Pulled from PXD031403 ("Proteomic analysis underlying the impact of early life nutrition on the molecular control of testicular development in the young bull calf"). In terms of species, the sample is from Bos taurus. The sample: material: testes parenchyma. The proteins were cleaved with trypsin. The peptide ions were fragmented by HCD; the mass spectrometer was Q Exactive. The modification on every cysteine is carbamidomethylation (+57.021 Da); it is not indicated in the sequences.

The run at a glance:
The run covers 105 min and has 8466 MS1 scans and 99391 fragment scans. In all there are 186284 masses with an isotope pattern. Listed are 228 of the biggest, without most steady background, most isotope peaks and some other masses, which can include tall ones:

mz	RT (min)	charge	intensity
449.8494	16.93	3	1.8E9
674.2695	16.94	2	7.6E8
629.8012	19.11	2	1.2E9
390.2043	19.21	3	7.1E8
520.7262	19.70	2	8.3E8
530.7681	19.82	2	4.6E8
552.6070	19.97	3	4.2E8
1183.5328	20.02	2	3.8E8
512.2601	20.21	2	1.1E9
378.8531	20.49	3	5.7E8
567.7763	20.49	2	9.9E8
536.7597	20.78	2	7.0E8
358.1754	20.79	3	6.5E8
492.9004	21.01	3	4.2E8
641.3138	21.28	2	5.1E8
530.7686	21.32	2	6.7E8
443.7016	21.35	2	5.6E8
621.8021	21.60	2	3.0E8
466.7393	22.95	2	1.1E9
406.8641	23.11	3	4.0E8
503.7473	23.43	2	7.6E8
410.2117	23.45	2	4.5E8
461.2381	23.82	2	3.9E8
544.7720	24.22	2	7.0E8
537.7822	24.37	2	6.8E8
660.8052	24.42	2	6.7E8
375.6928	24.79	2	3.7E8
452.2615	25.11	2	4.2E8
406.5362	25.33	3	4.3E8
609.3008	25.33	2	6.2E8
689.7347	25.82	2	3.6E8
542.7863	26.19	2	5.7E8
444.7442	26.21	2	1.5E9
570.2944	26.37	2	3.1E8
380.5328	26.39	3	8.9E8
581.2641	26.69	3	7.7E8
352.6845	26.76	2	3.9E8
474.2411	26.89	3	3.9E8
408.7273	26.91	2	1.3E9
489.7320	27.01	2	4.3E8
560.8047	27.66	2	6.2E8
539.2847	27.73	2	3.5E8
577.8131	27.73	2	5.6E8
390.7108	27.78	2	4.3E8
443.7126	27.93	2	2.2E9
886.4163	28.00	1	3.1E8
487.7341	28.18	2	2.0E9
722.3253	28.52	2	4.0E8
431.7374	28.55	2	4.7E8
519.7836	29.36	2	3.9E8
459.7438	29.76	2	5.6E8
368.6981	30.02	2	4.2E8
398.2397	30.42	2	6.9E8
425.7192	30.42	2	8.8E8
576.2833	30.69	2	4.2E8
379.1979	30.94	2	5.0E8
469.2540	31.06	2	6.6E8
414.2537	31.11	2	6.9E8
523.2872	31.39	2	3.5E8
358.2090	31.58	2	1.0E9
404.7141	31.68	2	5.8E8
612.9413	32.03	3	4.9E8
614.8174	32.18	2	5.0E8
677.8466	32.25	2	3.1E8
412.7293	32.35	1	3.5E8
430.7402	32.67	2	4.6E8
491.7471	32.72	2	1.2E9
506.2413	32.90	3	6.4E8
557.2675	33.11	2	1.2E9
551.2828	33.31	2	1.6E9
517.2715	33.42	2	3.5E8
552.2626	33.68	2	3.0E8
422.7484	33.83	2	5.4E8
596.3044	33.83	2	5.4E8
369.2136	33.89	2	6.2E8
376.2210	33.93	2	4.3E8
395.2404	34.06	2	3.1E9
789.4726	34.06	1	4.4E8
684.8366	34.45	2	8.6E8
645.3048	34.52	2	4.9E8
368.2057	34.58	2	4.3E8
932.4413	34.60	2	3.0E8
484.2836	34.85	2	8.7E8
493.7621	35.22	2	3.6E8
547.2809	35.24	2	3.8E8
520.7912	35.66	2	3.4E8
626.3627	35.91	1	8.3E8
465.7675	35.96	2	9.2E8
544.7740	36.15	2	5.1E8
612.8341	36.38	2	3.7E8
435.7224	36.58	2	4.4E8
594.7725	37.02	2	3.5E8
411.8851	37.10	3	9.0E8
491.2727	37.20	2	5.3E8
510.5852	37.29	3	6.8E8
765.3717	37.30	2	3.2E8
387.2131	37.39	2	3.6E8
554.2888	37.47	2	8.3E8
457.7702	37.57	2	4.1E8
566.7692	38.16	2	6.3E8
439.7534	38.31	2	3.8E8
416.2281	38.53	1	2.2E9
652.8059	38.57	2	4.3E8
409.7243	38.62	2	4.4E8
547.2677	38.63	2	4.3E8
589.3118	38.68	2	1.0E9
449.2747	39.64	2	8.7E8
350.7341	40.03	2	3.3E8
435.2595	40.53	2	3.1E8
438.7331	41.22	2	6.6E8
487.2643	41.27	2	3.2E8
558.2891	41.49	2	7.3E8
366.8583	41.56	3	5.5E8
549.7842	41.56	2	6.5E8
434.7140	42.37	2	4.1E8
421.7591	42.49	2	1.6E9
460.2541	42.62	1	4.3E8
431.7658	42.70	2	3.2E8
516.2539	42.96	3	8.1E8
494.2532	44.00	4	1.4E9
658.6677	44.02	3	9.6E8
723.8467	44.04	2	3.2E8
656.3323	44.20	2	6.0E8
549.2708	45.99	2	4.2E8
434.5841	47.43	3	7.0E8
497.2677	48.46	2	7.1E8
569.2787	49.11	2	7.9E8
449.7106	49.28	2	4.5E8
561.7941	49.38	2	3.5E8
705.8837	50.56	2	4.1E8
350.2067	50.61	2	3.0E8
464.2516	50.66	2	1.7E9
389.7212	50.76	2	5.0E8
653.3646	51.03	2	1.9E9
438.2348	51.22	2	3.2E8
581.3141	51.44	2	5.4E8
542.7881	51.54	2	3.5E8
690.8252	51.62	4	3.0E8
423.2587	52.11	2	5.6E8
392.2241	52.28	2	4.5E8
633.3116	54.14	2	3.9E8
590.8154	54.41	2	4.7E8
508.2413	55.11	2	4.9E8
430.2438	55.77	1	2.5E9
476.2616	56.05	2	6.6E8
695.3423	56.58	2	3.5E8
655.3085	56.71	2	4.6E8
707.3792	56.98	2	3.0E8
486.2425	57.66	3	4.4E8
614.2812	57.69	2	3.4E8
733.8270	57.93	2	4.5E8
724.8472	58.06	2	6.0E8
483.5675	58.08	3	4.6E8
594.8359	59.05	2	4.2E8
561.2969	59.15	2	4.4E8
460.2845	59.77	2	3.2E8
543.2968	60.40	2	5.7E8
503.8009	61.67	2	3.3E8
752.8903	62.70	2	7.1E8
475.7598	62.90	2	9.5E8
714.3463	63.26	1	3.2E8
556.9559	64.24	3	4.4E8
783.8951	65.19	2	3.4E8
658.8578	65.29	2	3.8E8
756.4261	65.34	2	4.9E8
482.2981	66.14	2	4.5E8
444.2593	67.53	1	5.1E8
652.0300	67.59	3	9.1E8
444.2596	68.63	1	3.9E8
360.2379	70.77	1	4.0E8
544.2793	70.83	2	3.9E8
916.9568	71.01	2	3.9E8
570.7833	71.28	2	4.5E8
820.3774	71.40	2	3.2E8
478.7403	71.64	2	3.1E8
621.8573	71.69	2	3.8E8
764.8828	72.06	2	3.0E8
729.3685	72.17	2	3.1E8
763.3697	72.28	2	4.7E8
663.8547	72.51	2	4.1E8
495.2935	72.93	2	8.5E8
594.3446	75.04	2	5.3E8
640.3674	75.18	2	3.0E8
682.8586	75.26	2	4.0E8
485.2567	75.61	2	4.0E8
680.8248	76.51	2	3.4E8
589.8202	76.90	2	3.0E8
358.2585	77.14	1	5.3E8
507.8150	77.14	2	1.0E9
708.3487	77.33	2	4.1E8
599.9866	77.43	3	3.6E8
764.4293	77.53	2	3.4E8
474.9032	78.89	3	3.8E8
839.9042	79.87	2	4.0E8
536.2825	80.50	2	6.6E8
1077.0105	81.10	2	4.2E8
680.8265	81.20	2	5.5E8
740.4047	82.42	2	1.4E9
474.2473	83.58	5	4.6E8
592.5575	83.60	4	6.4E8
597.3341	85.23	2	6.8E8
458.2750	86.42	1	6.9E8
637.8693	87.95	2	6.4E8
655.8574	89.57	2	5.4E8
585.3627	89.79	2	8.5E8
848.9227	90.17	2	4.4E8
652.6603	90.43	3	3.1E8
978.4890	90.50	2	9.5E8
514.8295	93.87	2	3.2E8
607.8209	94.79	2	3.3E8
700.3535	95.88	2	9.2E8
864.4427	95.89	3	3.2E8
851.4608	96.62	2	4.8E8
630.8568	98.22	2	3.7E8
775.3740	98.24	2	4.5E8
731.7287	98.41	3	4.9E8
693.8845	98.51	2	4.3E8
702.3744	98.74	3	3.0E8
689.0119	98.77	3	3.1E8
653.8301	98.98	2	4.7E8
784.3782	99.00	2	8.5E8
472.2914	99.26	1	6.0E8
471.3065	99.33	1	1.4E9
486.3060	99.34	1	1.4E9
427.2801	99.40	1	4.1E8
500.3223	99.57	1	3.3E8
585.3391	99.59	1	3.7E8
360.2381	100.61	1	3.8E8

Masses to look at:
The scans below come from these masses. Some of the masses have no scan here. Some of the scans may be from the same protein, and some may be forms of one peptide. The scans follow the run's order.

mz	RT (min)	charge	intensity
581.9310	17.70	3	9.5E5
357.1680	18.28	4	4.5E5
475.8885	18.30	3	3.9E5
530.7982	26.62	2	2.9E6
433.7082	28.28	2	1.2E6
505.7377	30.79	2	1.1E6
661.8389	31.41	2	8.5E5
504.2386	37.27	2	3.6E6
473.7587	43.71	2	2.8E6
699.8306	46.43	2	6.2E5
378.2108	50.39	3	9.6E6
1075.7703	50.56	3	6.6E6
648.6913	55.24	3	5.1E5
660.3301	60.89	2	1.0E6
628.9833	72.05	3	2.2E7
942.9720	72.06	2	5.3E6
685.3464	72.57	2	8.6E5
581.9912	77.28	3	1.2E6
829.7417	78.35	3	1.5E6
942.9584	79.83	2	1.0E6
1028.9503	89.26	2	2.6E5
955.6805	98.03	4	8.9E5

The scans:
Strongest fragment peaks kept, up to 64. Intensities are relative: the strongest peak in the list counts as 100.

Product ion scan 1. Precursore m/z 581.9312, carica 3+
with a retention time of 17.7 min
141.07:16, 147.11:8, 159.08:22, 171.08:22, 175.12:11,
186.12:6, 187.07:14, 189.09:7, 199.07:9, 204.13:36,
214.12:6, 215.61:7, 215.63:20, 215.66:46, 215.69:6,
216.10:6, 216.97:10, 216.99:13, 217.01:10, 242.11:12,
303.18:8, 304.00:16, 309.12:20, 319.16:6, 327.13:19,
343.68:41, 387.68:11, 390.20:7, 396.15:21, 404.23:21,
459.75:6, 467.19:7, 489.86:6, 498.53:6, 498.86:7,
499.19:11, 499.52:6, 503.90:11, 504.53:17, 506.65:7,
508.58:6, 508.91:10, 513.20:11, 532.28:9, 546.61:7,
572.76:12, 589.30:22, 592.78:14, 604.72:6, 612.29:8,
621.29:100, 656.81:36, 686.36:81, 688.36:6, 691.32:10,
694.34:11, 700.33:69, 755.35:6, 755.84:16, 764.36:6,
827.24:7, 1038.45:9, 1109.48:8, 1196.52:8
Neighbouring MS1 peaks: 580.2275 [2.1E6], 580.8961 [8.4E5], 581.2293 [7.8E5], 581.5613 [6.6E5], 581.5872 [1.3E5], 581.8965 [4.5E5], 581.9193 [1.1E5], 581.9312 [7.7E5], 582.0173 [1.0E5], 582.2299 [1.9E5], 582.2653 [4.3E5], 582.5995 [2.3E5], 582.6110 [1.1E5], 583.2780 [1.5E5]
Marked peaks: [(621.29, "y12++"), (700.33, "y14++"), (656.81, "y13++"), (204.13, "y2"), (327.13, "b3-H2O"), (755.84, "y15-NH3++"), (592.78, "y11++"), (691.32, "y14-H2O++"), (199.07, "b2-H2O"), (147.11, "y1"), (612.29, "y12-H2O++"), (390.20, "y4"), (189.09, "a2"), (186.12, "y2-H2O"), (764.36, "y15++"), (755.35, "y15-H2O++"), (216.10, "SAG internal"), (319.16, "y3")]
Peptide matches: {"ESQSAGGEERPPEADGK": 0.99}

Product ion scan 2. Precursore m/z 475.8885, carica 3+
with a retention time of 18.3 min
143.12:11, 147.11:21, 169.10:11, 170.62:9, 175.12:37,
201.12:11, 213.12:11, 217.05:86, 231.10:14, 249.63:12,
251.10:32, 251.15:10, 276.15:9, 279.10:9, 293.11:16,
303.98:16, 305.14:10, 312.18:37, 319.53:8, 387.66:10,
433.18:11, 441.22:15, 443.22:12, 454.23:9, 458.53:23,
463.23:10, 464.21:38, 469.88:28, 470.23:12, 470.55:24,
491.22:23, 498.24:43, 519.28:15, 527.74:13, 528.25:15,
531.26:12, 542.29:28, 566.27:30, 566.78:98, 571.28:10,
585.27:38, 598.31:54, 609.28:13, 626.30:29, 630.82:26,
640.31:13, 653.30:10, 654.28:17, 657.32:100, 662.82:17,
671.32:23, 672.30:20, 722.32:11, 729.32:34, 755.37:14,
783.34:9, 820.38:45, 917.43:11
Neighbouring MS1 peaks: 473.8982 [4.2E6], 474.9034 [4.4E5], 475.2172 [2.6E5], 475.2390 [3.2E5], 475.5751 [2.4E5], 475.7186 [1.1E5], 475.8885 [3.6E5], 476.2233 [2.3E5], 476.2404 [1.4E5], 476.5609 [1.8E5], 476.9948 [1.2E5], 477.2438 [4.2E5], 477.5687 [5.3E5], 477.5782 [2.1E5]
Marked peaks: [(498.24, "y4"), (312.18, "y2"), (175.12, "y1"), (626.30, "y5"), (469.88, "precursor-H2O+++"), (491.22, "b4-H2O"), (672.30, "b5"), (654.28, "b5-H2O"), (441.22, "y3"), (528.25, "y8++ isotope"), (231.10, "a2"), (527.74, "y8++"), (609.28, "y5-NH3"), (640.31, "y10-NH3++"), (249.63, "y4++"), (917.43, "y7"), (305.14, "y5-NH3++"), (783.34, "b6-NH3")]
Peptide matches: {"EELHYQQGEHR": 0.99}

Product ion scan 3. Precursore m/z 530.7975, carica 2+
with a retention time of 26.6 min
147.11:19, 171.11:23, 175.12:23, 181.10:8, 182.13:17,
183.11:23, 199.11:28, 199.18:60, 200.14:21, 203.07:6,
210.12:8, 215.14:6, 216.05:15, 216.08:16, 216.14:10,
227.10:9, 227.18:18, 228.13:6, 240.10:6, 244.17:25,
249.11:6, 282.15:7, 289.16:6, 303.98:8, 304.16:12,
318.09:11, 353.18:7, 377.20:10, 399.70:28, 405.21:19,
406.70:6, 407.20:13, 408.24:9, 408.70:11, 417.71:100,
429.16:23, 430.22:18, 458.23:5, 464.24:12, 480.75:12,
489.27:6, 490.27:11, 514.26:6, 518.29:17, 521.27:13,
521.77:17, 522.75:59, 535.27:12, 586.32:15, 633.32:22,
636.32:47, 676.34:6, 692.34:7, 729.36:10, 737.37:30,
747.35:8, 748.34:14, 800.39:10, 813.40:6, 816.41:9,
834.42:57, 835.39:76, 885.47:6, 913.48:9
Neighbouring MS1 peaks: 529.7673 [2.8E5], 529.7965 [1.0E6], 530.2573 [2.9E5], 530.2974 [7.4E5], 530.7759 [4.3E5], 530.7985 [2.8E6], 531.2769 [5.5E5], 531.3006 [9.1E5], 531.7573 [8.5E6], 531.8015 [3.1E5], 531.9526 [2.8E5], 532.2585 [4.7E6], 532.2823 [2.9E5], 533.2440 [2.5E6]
Marked peaks: [(417.71, "y8++"), (199.18, "a2"), (834.42, "y8"), (636.32, "y6"), (737.37, "y7"), (227.18, "b2"), (586.32, "PTTASK internal"), (535.27, "y5"), (464.24, "y4"), (408.70, "y8-H2O++"), (377.20, "y3"), (816.41, "y8-H2O"), (249.11, "y2")]
Peptide matches: {"IIPTTASKTE": 0.99}

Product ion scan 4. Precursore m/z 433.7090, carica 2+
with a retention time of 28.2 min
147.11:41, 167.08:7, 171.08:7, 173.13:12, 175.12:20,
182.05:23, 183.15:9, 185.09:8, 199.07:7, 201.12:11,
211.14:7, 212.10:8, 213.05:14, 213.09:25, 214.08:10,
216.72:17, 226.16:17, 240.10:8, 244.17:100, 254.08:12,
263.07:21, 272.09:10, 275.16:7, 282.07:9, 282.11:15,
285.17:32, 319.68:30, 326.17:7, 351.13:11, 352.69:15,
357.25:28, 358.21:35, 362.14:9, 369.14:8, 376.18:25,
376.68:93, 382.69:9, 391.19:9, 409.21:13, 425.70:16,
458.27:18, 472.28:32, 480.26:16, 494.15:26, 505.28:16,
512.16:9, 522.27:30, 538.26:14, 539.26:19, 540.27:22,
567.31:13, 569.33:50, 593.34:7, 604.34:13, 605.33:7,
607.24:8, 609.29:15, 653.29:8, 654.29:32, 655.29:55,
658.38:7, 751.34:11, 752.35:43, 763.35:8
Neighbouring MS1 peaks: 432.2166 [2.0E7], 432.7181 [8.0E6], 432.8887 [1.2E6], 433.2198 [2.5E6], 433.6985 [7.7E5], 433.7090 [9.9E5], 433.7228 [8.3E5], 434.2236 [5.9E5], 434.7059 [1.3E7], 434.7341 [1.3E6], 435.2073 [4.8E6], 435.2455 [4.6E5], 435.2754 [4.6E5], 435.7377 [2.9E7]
Marked peaks: [(147.11, "y1"), (358.21, "y3"), (263.07, "b2"), (505.28, "y4"), (604.34, "y5"), (362.14, "b3"), (199.07, "b2-CH4SO")]
Peptide matches: {"DM(ox)VFPNK": 0.85, "something else": 0.15}

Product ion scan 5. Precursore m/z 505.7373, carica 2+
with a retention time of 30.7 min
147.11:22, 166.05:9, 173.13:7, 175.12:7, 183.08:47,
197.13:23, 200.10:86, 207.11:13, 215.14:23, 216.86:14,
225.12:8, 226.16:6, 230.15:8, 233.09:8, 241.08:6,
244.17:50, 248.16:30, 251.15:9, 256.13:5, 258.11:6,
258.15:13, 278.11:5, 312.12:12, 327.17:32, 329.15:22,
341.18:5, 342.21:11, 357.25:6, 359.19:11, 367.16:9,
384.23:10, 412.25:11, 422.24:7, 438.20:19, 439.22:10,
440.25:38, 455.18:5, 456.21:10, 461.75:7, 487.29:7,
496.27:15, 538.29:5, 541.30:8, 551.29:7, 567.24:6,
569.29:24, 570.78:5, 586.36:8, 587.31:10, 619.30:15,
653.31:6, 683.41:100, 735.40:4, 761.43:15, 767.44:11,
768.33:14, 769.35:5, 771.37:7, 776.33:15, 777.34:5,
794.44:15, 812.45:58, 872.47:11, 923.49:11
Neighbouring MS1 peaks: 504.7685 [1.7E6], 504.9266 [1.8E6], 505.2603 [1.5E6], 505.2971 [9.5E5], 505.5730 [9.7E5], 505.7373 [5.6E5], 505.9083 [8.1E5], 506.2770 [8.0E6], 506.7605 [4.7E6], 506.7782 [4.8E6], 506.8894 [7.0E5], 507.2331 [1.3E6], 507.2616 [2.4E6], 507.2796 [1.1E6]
Marked peaks: [(327.17, "y5++"), (215.14, "a2"), (147.11, "y1"), (768.33, "y6"), (258.15, "y2-H2O"), (439.22, "y3"), (225.12, "b2-H2O"), (653.31, "y5"), (538.29, "y4"), (455.18, "b4-H2O")]
Peptide matches: {"EIDDVYEK": 0.90}

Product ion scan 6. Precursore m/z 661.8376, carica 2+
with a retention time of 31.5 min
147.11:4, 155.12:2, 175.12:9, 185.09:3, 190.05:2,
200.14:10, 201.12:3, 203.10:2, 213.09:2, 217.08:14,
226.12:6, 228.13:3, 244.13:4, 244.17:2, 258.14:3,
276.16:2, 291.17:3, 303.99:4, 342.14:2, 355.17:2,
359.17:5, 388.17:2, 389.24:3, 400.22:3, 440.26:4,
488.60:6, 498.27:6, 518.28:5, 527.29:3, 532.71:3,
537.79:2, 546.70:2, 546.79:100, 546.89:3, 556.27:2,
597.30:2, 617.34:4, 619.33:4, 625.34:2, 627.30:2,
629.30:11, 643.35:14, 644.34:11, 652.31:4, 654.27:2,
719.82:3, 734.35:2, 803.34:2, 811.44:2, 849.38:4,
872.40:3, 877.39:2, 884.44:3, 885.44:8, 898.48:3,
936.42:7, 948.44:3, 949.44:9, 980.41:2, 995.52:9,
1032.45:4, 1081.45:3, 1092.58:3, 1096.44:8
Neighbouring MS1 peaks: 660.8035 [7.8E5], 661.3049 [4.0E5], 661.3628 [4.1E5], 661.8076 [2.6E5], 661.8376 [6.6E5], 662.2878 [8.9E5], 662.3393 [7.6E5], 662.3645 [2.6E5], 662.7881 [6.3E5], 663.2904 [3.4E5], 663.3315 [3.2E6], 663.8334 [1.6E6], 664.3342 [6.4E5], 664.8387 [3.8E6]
Marked peaks: [(546.79, "y11++"), (995.52, "y10"), (175.12, "y1"), (498.27, "y10++"), (440.26, "y4"), (898.48, "y9"), (527.29, "y5"), (1092.58, "y11"), (556.27, "PSGNLS internal"), (537.79, "y11-H2O++"), (213.09, "b2-H2O"), (203.10, "a2"), (811.44, "y8")]
Peptide matches: {"ETPPSGNLSPAPR": 0.99}
Probably mixed in: NLCSDDTPM(ox)VR (2+), giving b2 228.13, b3 388.17, y4 518.28, y5 619.33, y6 734.35, y7 849.38, y8 936.42, y9 1096.44

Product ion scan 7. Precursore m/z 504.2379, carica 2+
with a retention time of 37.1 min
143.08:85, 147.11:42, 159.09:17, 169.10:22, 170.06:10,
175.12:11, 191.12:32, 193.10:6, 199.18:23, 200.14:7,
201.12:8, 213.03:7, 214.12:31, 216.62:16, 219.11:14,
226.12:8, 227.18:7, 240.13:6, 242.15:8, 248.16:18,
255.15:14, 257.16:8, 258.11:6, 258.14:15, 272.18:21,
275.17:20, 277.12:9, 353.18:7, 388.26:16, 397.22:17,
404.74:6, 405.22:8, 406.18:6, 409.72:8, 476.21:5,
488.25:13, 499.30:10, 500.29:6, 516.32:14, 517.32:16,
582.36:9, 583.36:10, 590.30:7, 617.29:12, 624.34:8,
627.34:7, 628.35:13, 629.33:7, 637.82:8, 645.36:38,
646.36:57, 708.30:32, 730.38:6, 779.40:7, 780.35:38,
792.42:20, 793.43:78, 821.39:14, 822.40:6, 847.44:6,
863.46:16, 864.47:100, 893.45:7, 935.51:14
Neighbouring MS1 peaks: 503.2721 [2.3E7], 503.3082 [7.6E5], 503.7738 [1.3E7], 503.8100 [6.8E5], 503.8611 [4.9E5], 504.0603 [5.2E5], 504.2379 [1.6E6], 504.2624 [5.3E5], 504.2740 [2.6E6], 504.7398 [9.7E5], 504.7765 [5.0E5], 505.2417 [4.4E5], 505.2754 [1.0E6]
Marked peaks: [(147.11, "y1"), (708.30, "y6"), (272.18, "a2"), (248.16, "y2"), (159.09, "immonium W"), (821.39, "y7")]
Peptide matches: {"WLTDEDTK": 0.90}
Probably mixed in: AAAFEQLQK (2+), giving b2 143.08, b3 214.12, y2 275.17, y3 388.26, y4 516.32, y5 645.36, y6 792.42, y7 863.46

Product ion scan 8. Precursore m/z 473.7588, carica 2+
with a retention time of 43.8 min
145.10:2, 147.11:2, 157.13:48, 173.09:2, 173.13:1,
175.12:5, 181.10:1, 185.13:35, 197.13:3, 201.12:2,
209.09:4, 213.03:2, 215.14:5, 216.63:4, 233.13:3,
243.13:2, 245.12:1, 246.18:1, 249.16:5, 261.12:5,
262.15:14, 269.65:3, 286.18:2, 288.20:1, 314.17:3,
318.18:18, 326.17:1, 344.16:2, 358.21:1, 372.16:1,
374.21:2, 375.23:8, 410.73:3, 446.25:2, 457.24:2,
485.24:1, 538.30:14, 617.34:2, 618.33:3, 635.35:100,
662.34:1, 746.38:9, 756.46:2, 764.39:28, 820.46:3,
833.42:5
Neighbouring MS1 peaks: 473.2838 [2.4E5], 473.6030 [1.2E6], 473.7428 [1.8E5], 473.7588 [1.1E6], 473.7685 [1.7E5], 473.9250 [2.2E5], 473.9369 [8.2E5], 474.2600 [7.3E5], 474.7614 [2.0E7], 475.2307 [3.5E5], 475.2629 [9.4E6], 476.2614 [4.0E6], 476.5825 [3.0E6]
Marked peaks: [(746.38, "y6"), (833.42, "y7"), (175.12, "y1"), (618.33, "y5"), (446.25, "y3"), (201.12, "b2"), (173.13, "a2")]
Peptide matches: {"LSQTARDR": 0.70, "LSEELLDK": 0.15, "something else": 0.15}

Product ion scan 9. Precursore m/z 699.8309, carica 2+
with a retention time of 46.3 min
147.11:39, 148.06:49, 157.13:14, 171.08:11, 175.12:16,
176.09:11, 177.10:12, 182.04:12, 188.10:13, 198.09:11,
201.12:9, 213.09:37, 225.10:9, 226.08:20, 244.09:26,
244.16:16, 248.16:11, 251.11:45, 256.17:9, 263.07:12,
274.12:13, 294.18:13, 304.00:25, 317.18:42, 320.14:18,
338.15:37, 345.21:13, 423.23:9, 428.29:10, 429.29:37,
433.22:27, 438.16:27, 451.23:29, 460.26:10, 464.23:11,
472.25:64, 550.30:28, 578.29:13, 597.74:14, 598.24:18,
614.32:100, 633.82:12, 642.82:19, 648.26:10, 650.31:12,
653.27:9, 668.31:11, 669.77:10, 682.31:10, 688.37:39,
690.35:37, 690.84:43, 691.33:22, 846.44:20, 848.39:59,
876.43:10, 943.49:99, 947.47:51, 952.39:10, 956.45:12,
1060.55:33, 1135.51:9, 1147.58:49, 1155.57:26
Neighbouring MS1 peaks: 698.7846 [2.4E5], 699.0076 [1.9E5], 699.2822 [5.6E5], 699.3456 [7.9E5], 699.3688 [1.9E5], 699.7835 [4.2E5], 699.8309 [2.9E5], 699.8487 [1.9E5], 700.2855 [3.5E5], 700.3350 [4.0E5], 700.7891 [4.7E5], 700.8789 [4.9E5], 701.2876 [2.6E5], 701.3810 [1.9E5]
Marked peaks: [(943.49, "y8"), (472.25, "y8++"), (147.11, "y1"), (438.16, "b4-H2O"), (244.09, "b2"), (1155.57, "y10"), (226.08, "b2-H2O"), (846.44, "y7"), (294.18, "PPV internal"), (578.29, "y10++"), (650.31, "y5"), (464.23, "y4"), (248.16, "y2")]
Peptide matches: {"QDPDPPVWSETK": 0.99}

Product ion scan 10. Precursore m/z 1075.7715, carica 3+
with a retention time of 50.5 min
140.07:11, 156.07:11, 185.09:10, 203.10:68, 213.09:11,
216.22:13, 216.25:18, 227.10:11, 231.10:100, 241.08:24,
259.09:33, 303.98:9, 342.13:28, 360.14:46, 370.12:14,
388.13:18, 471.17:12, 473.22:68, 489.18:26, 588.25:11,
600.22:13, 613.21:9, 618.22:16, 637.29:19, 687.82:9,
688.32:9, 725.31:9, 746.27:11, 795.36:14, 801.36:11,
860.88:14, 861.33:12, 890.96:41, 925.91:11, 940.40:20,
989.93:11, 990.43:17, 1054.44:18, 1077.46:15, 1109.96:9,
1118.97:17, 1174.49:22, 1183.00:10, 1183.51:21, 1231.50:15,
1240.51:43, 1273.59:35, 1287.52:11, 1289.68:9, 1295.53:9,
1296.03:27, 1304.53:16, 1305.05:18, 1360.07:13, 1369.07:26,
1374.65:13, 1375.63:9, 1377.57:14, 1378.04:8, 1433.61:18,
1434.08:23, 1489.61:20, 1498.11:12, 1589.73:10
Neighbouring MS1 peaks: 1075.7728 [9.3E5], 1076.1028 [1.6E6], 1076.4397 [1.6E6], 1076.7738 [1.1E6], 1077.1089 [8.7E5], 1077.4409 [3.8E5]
Marked peaks: [(231.10, "b2"), (203.10, "a2"), (473.22, "y4"), (360.14, "b3"), (1240.51, "y21++"), (1273.59, "y11"), (259.09, "EE internal"), (342.13, "b3-H2O"), (1296.03, "y22-NH3++"), (489.18, "b4"), (1369.07, "y23++"), (241.08, "EE-H2O internal"), (1174.49, "y20-NH3++"), (1183.51, "y20++ isotope"), (940.40, "y8"), (1489.61, "y25-NH3++"), (637.29, "y11++"), (1054.44, "y18++"), (388.13, "EEE internal"), (1433.61, "y24++"), (1118.97, "y19++"), (990.43, "y17++ isotope"), (618.22, "b5"), (1304.53, "y22++"), (1077.46, "y9"), (1231.50, "y21-H2O++"), (795.36, "y14++"), (370.12, "EEE-H2O internal"), (860.88, "y15++"), (1374.65, "y12"), (600.22, "b5-H2O"), (1360.07, "y23-H2O++"), (1498.11, "y25++"), (471.17, "b4-H2O"), (746.27, "b6"), (227.10, "PE internal"), (588.25, "y5"), (213.09, "b2-H2O"), (989.93, "y17++"), (1183.00, "y20++"), (1589.73, "y14"), (725.31, "y6"), (688.32, "y12++ isotope"), (1295.53, "y22-H2O++"), (1109.96, "y19-H2O++"), (687.82, "y12++")]
Peptide matches: {"TEEEEQDQEEEEMTNTPVHSQHDPEDL": 0.99}

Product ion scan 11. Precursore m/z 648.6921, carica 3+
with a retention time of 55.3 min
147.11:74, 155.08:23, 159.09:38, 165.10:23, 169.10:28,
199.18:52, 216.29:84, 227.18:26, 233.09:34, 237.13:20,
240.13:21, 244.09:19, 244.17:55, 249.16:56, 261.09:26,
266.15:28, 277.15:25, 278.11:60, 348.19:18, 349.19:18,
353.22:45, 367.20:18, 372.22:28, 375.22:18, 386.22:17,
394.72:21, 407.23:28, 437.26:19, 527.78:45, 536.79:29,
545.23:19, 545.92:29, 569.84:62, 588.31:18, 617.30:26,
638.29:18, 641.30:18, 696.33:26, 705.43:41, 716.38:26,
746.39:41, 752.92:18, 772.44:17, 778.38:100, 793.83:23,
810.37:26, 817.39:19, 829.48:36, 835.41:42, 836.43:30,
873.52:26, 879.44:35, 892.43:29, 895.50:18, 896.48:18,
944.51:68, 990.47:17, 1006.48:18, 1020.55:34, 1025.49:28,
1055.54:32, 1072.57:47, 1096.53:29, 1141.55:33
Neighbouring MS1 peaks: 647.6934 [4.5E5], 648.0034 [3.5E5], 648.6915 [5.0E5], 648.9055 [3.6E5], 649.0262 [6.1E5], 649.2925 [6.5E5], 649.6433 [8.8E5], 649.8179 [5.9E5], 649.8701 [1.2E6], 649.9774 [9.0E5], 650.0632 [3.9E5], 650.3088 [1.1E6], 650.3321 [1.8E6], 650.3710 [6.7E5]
Marked peaks: [(147.11, "y1"), (569.84, "y12++"), (244.17, "y2"), (353.22, "y7++"), (705.43, "y7"), (873.52, "y9"), (437.26, "y9++"), (752.92, "y16++")]
Peptide matches: {"AEPAAPPATPPAPAPPPAVPK": 0.90}

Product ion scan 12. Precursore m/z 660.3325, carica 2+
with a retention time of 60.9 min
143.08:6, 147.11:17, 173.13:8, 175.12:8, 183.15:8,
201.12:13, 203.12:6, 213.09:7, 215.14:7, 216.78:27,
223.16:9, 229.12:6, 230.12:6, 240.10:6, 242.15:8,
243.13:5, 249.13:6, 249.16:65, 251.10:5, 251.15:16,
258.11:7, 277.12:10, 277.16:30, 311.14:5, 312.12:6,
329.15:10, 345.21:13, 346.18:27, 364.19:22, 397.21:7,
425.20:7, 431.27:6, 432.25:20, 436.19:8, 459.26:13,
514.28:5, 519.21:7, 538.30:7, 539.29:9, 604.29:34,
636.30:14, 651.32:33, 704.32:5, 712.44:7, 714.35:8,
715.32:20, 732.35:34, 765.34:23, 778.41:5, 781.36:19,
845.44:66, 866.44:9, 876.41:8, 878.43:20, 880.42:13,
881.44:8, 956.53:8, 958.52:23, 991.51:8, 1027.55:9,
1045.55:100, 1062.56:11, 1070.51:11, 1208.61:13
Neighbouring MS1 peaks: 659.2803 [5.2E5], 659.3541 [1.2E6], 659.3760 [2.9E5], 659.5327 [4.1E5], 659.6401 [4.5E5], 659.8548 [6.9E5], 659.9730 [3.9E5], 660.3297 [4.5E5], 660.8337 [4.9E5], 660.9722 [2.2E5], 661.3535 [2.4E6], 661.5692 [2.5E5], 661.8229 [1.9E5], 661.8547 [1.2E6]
Marked peaks: [(651.32, "precursor-H2O++"), (765.34, "y6"), (878.43, "y7"), (147.11, "y1"), (636.30, "y5"), (1062.56, "y9"), (329.15, "b3"), (991.51, "y8"), (436.19, "y3"), (258.11, "b2"), (425.20, "b4-NH3"), (240.10, "b2-H2O"), (312.12, "b3-NH3"), (230.12, "a2"), (311.14, "b3-H2O")]
Peptide matches: {"QEALIESLCEK": 0.99}

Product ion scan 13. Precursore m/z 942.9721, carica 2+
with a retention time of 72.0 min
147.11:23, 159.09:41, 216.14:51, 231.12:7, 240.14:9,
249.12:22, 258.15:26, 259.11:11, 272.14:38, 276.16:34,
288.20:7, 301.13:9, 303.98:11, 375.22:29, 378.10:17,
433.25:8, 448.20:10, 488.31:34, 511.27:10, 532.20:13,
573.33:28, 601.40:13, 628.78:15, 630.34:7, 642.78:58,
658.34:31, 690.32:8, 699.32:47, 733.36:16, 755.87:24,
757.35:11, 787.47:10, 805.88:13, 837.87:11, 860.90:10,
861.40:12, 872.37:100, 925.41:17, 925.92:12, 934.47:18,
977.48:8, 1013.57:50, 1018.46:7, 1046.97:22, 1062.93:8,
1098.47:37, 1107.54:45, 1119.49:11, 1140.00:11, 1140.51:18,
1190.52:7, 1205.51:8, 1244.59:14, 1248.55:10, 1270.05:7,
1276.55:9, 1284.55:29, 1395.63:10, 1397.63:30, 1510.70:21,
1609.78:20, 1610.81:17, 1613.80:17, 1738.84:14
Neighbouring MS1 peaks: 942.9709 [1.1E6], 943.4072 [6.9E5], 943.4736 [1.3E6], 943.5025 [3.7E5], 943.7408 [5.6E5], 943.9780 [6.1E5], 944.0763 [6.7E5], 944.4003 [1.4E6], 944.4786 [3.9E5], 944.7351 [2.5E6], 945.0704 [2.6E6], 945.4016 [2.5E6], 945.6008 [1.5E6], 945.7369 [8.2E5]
Marked peaks: [(872.37, "b8"), (642.78, "b11++"), (1013.57, "y8"), (699.32, "b12++"), (159.09, "immonium W"), (272.14, "b2"), (1098.47, "b10"), (276.16, "y2"), (488.31, "y4"), (1397.63, "b12"), (1284.55, "b11"), (375.22, "y3"), (258.15, "y2-H2O"), (755.87, "b13++"), (147.11, "y1"), (1510.70, "b13"), (1609.78, "b14"), (934.47, "precursor-NH3++"), (1613.80, "y14"), (1738.84, "b15"), (601.40, "y5"), (861.40, "b15-NH3++"), (757.35, "b7"), (787.47, "y6"), (690.32, "b12-H2O++")]
Peptide matches: {"RDPTASEDPEWILVEK": 0.99}

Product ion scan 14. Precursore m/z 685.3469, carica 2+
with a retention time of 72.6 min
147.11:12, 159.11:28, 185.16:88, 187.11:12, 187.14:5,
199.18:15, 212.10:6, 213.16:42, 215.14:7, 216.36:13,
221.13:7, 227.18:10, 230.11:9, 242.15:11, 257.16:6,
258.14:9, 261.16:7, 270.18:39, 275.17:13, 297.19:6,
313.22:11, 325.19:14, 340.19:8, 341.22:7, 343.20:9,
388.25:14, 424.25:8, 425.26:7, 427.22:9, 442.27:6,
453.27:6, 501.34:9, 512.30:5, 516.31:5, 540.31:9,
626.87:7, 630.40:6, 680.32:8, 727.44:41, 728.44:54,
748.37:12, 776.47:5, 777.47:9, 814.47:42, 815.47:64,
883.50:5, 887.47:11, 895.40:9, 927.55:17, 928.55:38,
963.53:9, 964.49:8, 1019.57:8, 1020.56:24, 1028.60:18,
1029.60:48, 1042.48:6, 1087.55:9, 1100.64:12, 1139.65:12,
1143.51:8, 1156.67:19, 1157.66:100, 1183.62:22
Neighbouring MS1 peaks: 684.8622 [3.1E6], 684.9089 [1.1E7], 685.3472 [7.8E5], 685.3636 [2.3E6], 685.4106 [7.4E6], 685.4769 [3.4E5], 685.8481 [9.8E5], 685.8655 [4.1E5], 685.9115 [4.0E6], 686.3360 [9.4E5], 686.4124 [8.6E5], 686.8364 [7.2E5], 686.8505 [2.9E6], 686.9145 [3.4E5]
Marked peaks: [(199.18, "a2"), (147.11, "y1"), (748.37, "y7"), (227.18, "b2"), (895.40, "y8"), (1143.51, "y10"), (261.16, "y2"), (1042.48, "y9")]
Peptide matches: {"LLTFM(ox)GMAVENK": 0.85, "something else": 0.15}
Probably mixed in: VLGATLSPELIQK (2+), giving b2 213.16, b3 270.18, y2 275.17, y3 388.25, b5 442.27, y4 501.34, y6 727.44, y7 814.47, y8 927.55, y9 1028.60, y11 1156.67

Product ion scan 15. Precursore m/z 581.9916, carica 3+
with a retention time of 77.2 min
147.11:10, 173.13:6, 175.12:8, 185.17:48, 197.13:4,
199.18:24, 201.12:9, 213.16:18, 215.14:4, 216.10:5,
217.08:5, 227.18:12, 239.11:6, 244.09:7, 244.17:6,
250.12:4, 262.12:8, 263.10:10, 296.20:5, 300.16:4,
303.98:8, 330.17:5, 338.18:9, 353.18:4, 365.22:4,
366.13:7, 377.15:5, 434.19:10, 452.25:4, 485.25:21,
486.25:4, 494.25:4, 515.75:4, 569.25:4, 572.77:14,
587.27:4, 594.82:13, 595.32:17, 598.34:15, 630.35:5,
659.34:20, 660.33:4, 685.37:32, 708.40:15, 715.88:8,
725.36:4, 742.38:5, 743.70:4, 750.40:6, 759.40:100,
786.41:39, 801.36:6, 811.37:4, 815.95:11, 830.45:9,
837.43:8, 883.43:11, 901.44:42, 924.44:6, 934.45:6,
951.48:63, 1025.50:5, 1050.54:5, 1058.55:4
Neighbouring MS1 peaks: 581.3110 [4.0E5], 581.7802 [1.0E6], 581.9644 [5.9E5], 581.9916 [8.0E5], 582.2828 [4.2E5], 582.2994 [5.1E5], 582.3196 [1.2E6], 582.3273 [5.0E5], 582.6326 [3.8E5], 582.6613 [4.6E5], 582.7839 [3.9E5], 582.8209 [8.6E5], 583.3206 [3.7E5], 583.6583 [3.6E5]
Marked peaks: [(759.40, "y13++"), (199.18, "a2"), (659.34, "y11++"), (594.82, "y10++"), (227.18, "b2"), (815.95, "y14++"), (175.12, "y1"), (715.88, "y12++"), (750.40, "y13-H2O++"), (330.17, "SLE internal"), (296.20, "b3-H2O")]
Peptide matches: {"LLSLELQEELSRTGR": 0.90}
Probably mixed in: GGFDTSLFYR (2+), giving b3 262.12, y2 338.18, b4 377.15, y3 485.25, y4 598.34, y5 685.37, y6 786.41, y7 901.44

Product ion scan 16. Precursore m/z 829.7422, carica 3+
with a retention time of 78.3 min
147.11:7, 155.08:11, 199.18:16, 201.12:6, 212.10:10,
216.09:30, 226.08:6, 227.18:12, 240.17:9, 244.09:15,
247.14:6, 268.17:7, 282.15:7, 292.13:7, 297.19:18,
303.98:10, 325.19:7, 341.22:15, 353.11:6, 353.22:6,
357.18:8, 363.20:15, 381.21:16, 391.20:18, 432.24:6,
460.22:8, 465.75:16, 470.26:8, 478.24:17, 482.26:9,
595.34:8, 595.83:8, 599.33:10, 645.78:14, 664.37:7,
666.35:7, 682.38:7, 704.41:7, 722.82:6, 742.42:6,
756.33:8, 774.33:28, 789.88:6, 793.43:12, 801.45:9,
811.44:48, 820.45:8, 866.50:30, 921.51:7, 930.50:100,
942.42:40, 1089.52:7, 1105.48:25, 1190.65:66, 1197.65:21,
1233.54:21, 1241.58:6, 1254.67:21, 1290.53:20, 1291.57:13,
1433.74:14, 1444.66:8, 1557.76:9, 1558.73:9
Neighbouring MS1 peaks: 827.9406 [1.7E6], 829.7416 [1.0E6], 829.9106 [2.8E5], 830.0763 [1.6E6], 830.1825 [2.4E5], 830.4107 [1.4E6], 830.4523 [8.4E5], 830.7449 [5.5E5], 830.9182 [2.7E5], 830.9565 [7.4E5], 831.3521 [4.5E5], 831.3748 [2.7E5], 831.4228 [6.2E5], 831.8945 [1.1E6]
Marked peaks: [(930.50, "y8"), (942.42, "b8"), (866.50, "y8-CH4SO"), (774.33, "b6"), (1105.48, "b9"), (1233.54, "b10"), (1254.67, "y12"), (1197.65, "y11"), (391.20, "y3"), (478.24, "y4"), (465.75, "y8++"), (199.18, "LL-CO internal"), (645.78, "b11++"), (227.18, "LL internal"), (155.08, "GP internal"), (599.33, "y11++"), (212.10, "GPG internal"), (756.33, "b6-H2O"), (460.22, "y4-H2O"), (1444.66, "b13"), (292.13, "YQ internal"), (704.41, "y6"), (147.11, "y1"), (268.17, "PGI internal"), (722.82, "b13++"), (201.12, "LS internal")]
Peptide matches: {"EREEETPAYQGPGIPELLSPM(ox)K": 0.99}

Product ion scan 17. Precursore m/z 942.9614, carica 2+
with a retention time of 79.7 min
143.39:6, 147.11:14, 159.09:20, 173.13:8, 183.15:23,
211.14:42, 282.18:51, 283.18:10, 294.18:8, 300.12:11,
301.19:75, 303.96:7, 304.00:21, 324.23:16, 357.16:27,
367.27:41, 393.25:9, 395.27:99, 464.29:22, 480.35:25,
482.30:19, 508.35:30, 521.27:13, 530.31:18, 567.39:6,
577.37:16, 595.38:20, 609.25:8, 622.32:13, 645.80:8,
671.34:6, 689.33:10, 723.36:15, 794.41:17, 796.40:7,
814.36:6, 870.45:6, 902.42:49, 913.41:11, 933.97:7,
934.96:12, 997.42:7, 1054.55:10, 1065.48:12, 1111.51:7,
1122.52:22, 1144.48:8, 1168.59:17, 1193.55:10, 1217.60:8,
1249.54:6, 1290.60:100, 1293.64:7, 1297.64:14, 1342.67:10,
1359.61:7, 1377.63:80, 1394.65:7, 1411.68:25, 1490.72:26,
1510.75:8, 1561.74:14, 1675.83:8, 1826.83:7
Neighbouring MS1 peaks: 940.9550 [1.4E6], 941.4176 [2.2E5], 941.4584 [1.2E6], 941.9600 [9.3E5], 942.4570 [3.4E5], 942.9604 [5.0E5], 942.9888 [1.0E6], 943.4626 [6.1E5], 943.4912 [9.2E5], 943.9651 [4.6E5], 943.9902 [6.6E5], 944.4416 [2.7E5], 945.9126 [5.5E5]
Marked peaks: [(301.19, "y3"), (357.16, "b3-H2O"), (1411.68, "y13"), (159.09, "immonium W"), (1168.59, "y11"), (794.41, "y8"), (723.36, "y7"), (147.11, "y1"), (1297.64, "y12"), (521.27, "y5"), (622.32, "y6"), (1054.55, "y10"), (1510.75, "y14"), (933.97, "precursor-H2O++"), (1394.65, "y13-NH3")]
Peptide matches: {"WSTVNENLFATTGYPGK": 0.99}
Probably mixed in: LPLAISPAGYPCDHVFK (2+), giving b2 211.14, y2 294.18, b3 324.23, y3 393.25, b4 395.27, b5 508.35, y4 530.31, b6 595.38, y7 902.42, y8 1065.48, y12 1377.63, y14 1561.74

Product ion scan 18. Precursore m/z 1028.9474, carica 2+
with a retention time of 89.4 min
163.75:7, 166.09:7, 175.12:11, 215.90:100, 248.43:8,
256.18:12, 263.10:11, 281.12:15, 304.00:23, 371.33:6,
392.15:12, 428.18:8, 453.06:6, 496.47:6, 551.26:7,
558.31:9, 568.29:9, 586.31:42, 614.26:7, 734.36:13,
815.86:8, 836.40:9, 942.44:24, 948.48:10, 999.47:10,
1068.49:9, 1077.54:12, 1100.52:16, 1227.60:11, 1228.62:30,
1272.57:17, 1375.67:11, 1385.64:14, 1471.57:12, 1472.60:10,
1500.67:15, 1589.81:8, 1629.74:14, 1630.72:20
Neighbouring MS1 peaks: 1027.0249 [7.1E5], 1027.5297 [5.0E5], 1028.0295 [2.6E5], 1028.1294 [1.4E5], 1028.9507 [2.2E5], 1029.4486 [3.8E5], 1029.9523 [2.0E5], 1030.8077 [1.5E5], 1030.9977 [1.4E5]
Marked peaks: [(586.31, "b5"), (942.44, "b9"), (1272.57, "b13"), (1100.52, "b11"), (1500.67, "b15"), (281.12, "y2"), (1629.74, "b16"), (1385.64, "b14"), (256.18, "b2"), (392.15, "DEF internal"), (1471.57, "y14"), (263.10, "y2-H2O"), (999.47, "b10"), (568.29, "b5-H2O"), (428.18, "y3"), (166.09, "y1")]
Peptide matches: {"RVWGSP(ox)GGEGTGDLDEFDF": 0.70, "something else": 0.30}

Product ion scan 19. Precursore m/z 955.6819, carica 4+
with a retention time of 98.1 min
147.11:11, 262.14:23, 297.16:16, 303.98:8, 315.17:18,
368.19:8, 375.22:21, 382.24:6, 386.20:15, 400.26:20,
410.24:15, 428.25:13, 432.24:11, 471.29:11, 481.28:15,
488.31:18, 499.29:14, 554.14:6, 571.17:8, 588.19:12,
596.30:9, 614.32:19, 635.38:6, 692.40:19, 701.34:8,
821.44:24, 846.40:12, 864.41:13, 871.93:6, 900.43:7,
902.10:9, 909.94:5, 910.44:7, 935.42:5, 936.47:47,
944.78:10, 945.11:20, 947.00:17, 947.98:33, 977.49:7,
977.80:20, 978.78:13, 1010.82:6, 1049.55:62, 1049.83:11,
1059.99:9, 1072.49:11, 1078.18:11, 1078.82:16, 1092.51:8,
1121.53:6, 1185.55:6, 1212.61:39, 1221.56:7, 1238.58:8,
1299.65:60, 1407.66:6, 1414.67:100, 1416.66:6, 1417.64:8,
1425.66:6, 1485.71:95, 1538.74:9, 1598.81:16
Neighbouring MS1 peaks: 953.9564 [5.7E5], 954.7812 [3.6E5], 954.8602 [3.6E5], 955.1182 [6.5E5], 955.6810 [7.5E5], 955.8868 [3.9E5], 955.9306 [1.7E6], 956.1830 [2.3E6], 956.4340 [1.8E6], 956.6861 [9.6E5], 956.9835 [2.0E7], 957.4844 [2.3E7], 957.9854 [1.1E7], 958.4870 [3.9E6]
Marked peaks: [(262.14, "y2"), (977.80, "y25+++"), (945.11, "y24+++ isotope"), (588.19, "b5"), (1078.18, "y28+++"), (147.11, "y1"), (432.24, "y4"), (1072.49, "y9"), (944.78, "y24+++"), (1059.99, "y18++"), (1238.58, "y21++"), (571.17, "b5-NH3"), (910.44, "y16++ isotope"), (1416.66, "y24++"), (1407.66, "y24-H2O++"), (1010.82, "y26+++"), (1185.55, "y10"), (935.42, "y8"), (909.94, "y16++")]
Peptide matches: {"DDNNESDVVENLDEIYHTGTFVQIHEMQDLGDK": 0.90}

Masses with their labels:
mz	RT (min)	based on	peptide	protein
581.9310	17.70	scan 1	ESQSAGGEERPPEADGK	PRRC2A
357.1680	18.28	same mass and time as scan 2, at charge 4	EELHYQQGEHR	RCN2
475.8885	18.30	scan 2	EELHYQQGEHR	RCN2
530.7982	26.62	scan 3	IIPTTASKTE	VAPB
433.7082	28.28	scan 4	DM(ox)VFPNK	TERF2
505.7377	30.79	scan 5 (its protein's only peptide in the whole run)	EIDDVYEK	ING2 (rests on one peptide)
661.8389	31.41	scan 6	ETPPSGNLSPAPR	PRRC2A
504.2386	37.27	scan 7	WLTDEDTK	OS9
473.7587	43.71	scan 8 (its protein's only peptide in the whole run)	LSQTARDR (uncertain)	ECT2L, if the peptide is right (rests on one peptide)
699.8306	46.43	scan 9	QDPDPPVWSETK	OS9
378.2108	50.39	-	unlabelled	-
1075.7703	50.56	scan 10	TEEEEQDQEEEEMTNTPVHSQHDPEDL	CNPY4
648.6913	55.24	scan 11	AEPAAPPATPPAPAPPPAVPK	PRRC2A
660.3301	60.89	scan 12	QEALIESLCEK	EIF3M
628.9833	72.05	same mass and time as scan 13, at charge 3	RDPTASEDPEWILVEK	RCN2
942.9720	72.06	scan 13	RDPTASEDPEWILVEK	RCN2
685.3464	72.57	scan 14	LLTFM(ox)GMAVENK	EIF3M
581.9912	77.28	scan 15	LLSLELQEELSRTGR	CNPY4
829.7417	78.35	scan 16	EREEETPAYQGPGIPELLSPM(ox)K	OS9
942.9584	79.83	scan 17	WSTVNENLFATTGYPGK	NUP37
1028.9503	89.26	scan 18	RVWGSP(ox)GGEGTGDLDEFDF (uncertain)	OS9, if the peptide is right
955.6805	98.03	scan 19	DDNNESDVVENLDEIYHTGTFVQIHEMQDLGDK	LONP1

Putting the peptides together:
- Scans 1, 6 and 11: 3 peptides of Proline rich coiled-coil 2A (PRRC2A, E1BAF6). These scans cover residues 360-376, 506-526 and 999-1011 of its 2166 residues.
- Scans 2 and 13: 2 peptides of Reticulocalbin-2 (RCN2, Q0VCQ9). These scans cover residues 26-36 and 217-232 of its 317 residues.
- Scans 7, 9 and 16: 3 peptides of Protein OS-9 (OS9, Q3MHX6). These scans cover residues 85-106, 277-288 and 609-616 of its 667 residues. Scan 18 may belong here too.
- Scans 10 and 15: 2 peptides of Protein canopy homolog 4 (CNPY4, Q3SWX1). These scans cover residues 42-56 and 213-239 of its 239 residues.
- Scans 12 and 14: 2 peptides of Eukaryotic translation initiation factor 3 subunit M (EIF3M, Q3T148). These scans cover residues 79-89 and 278-289 of its 373 residues.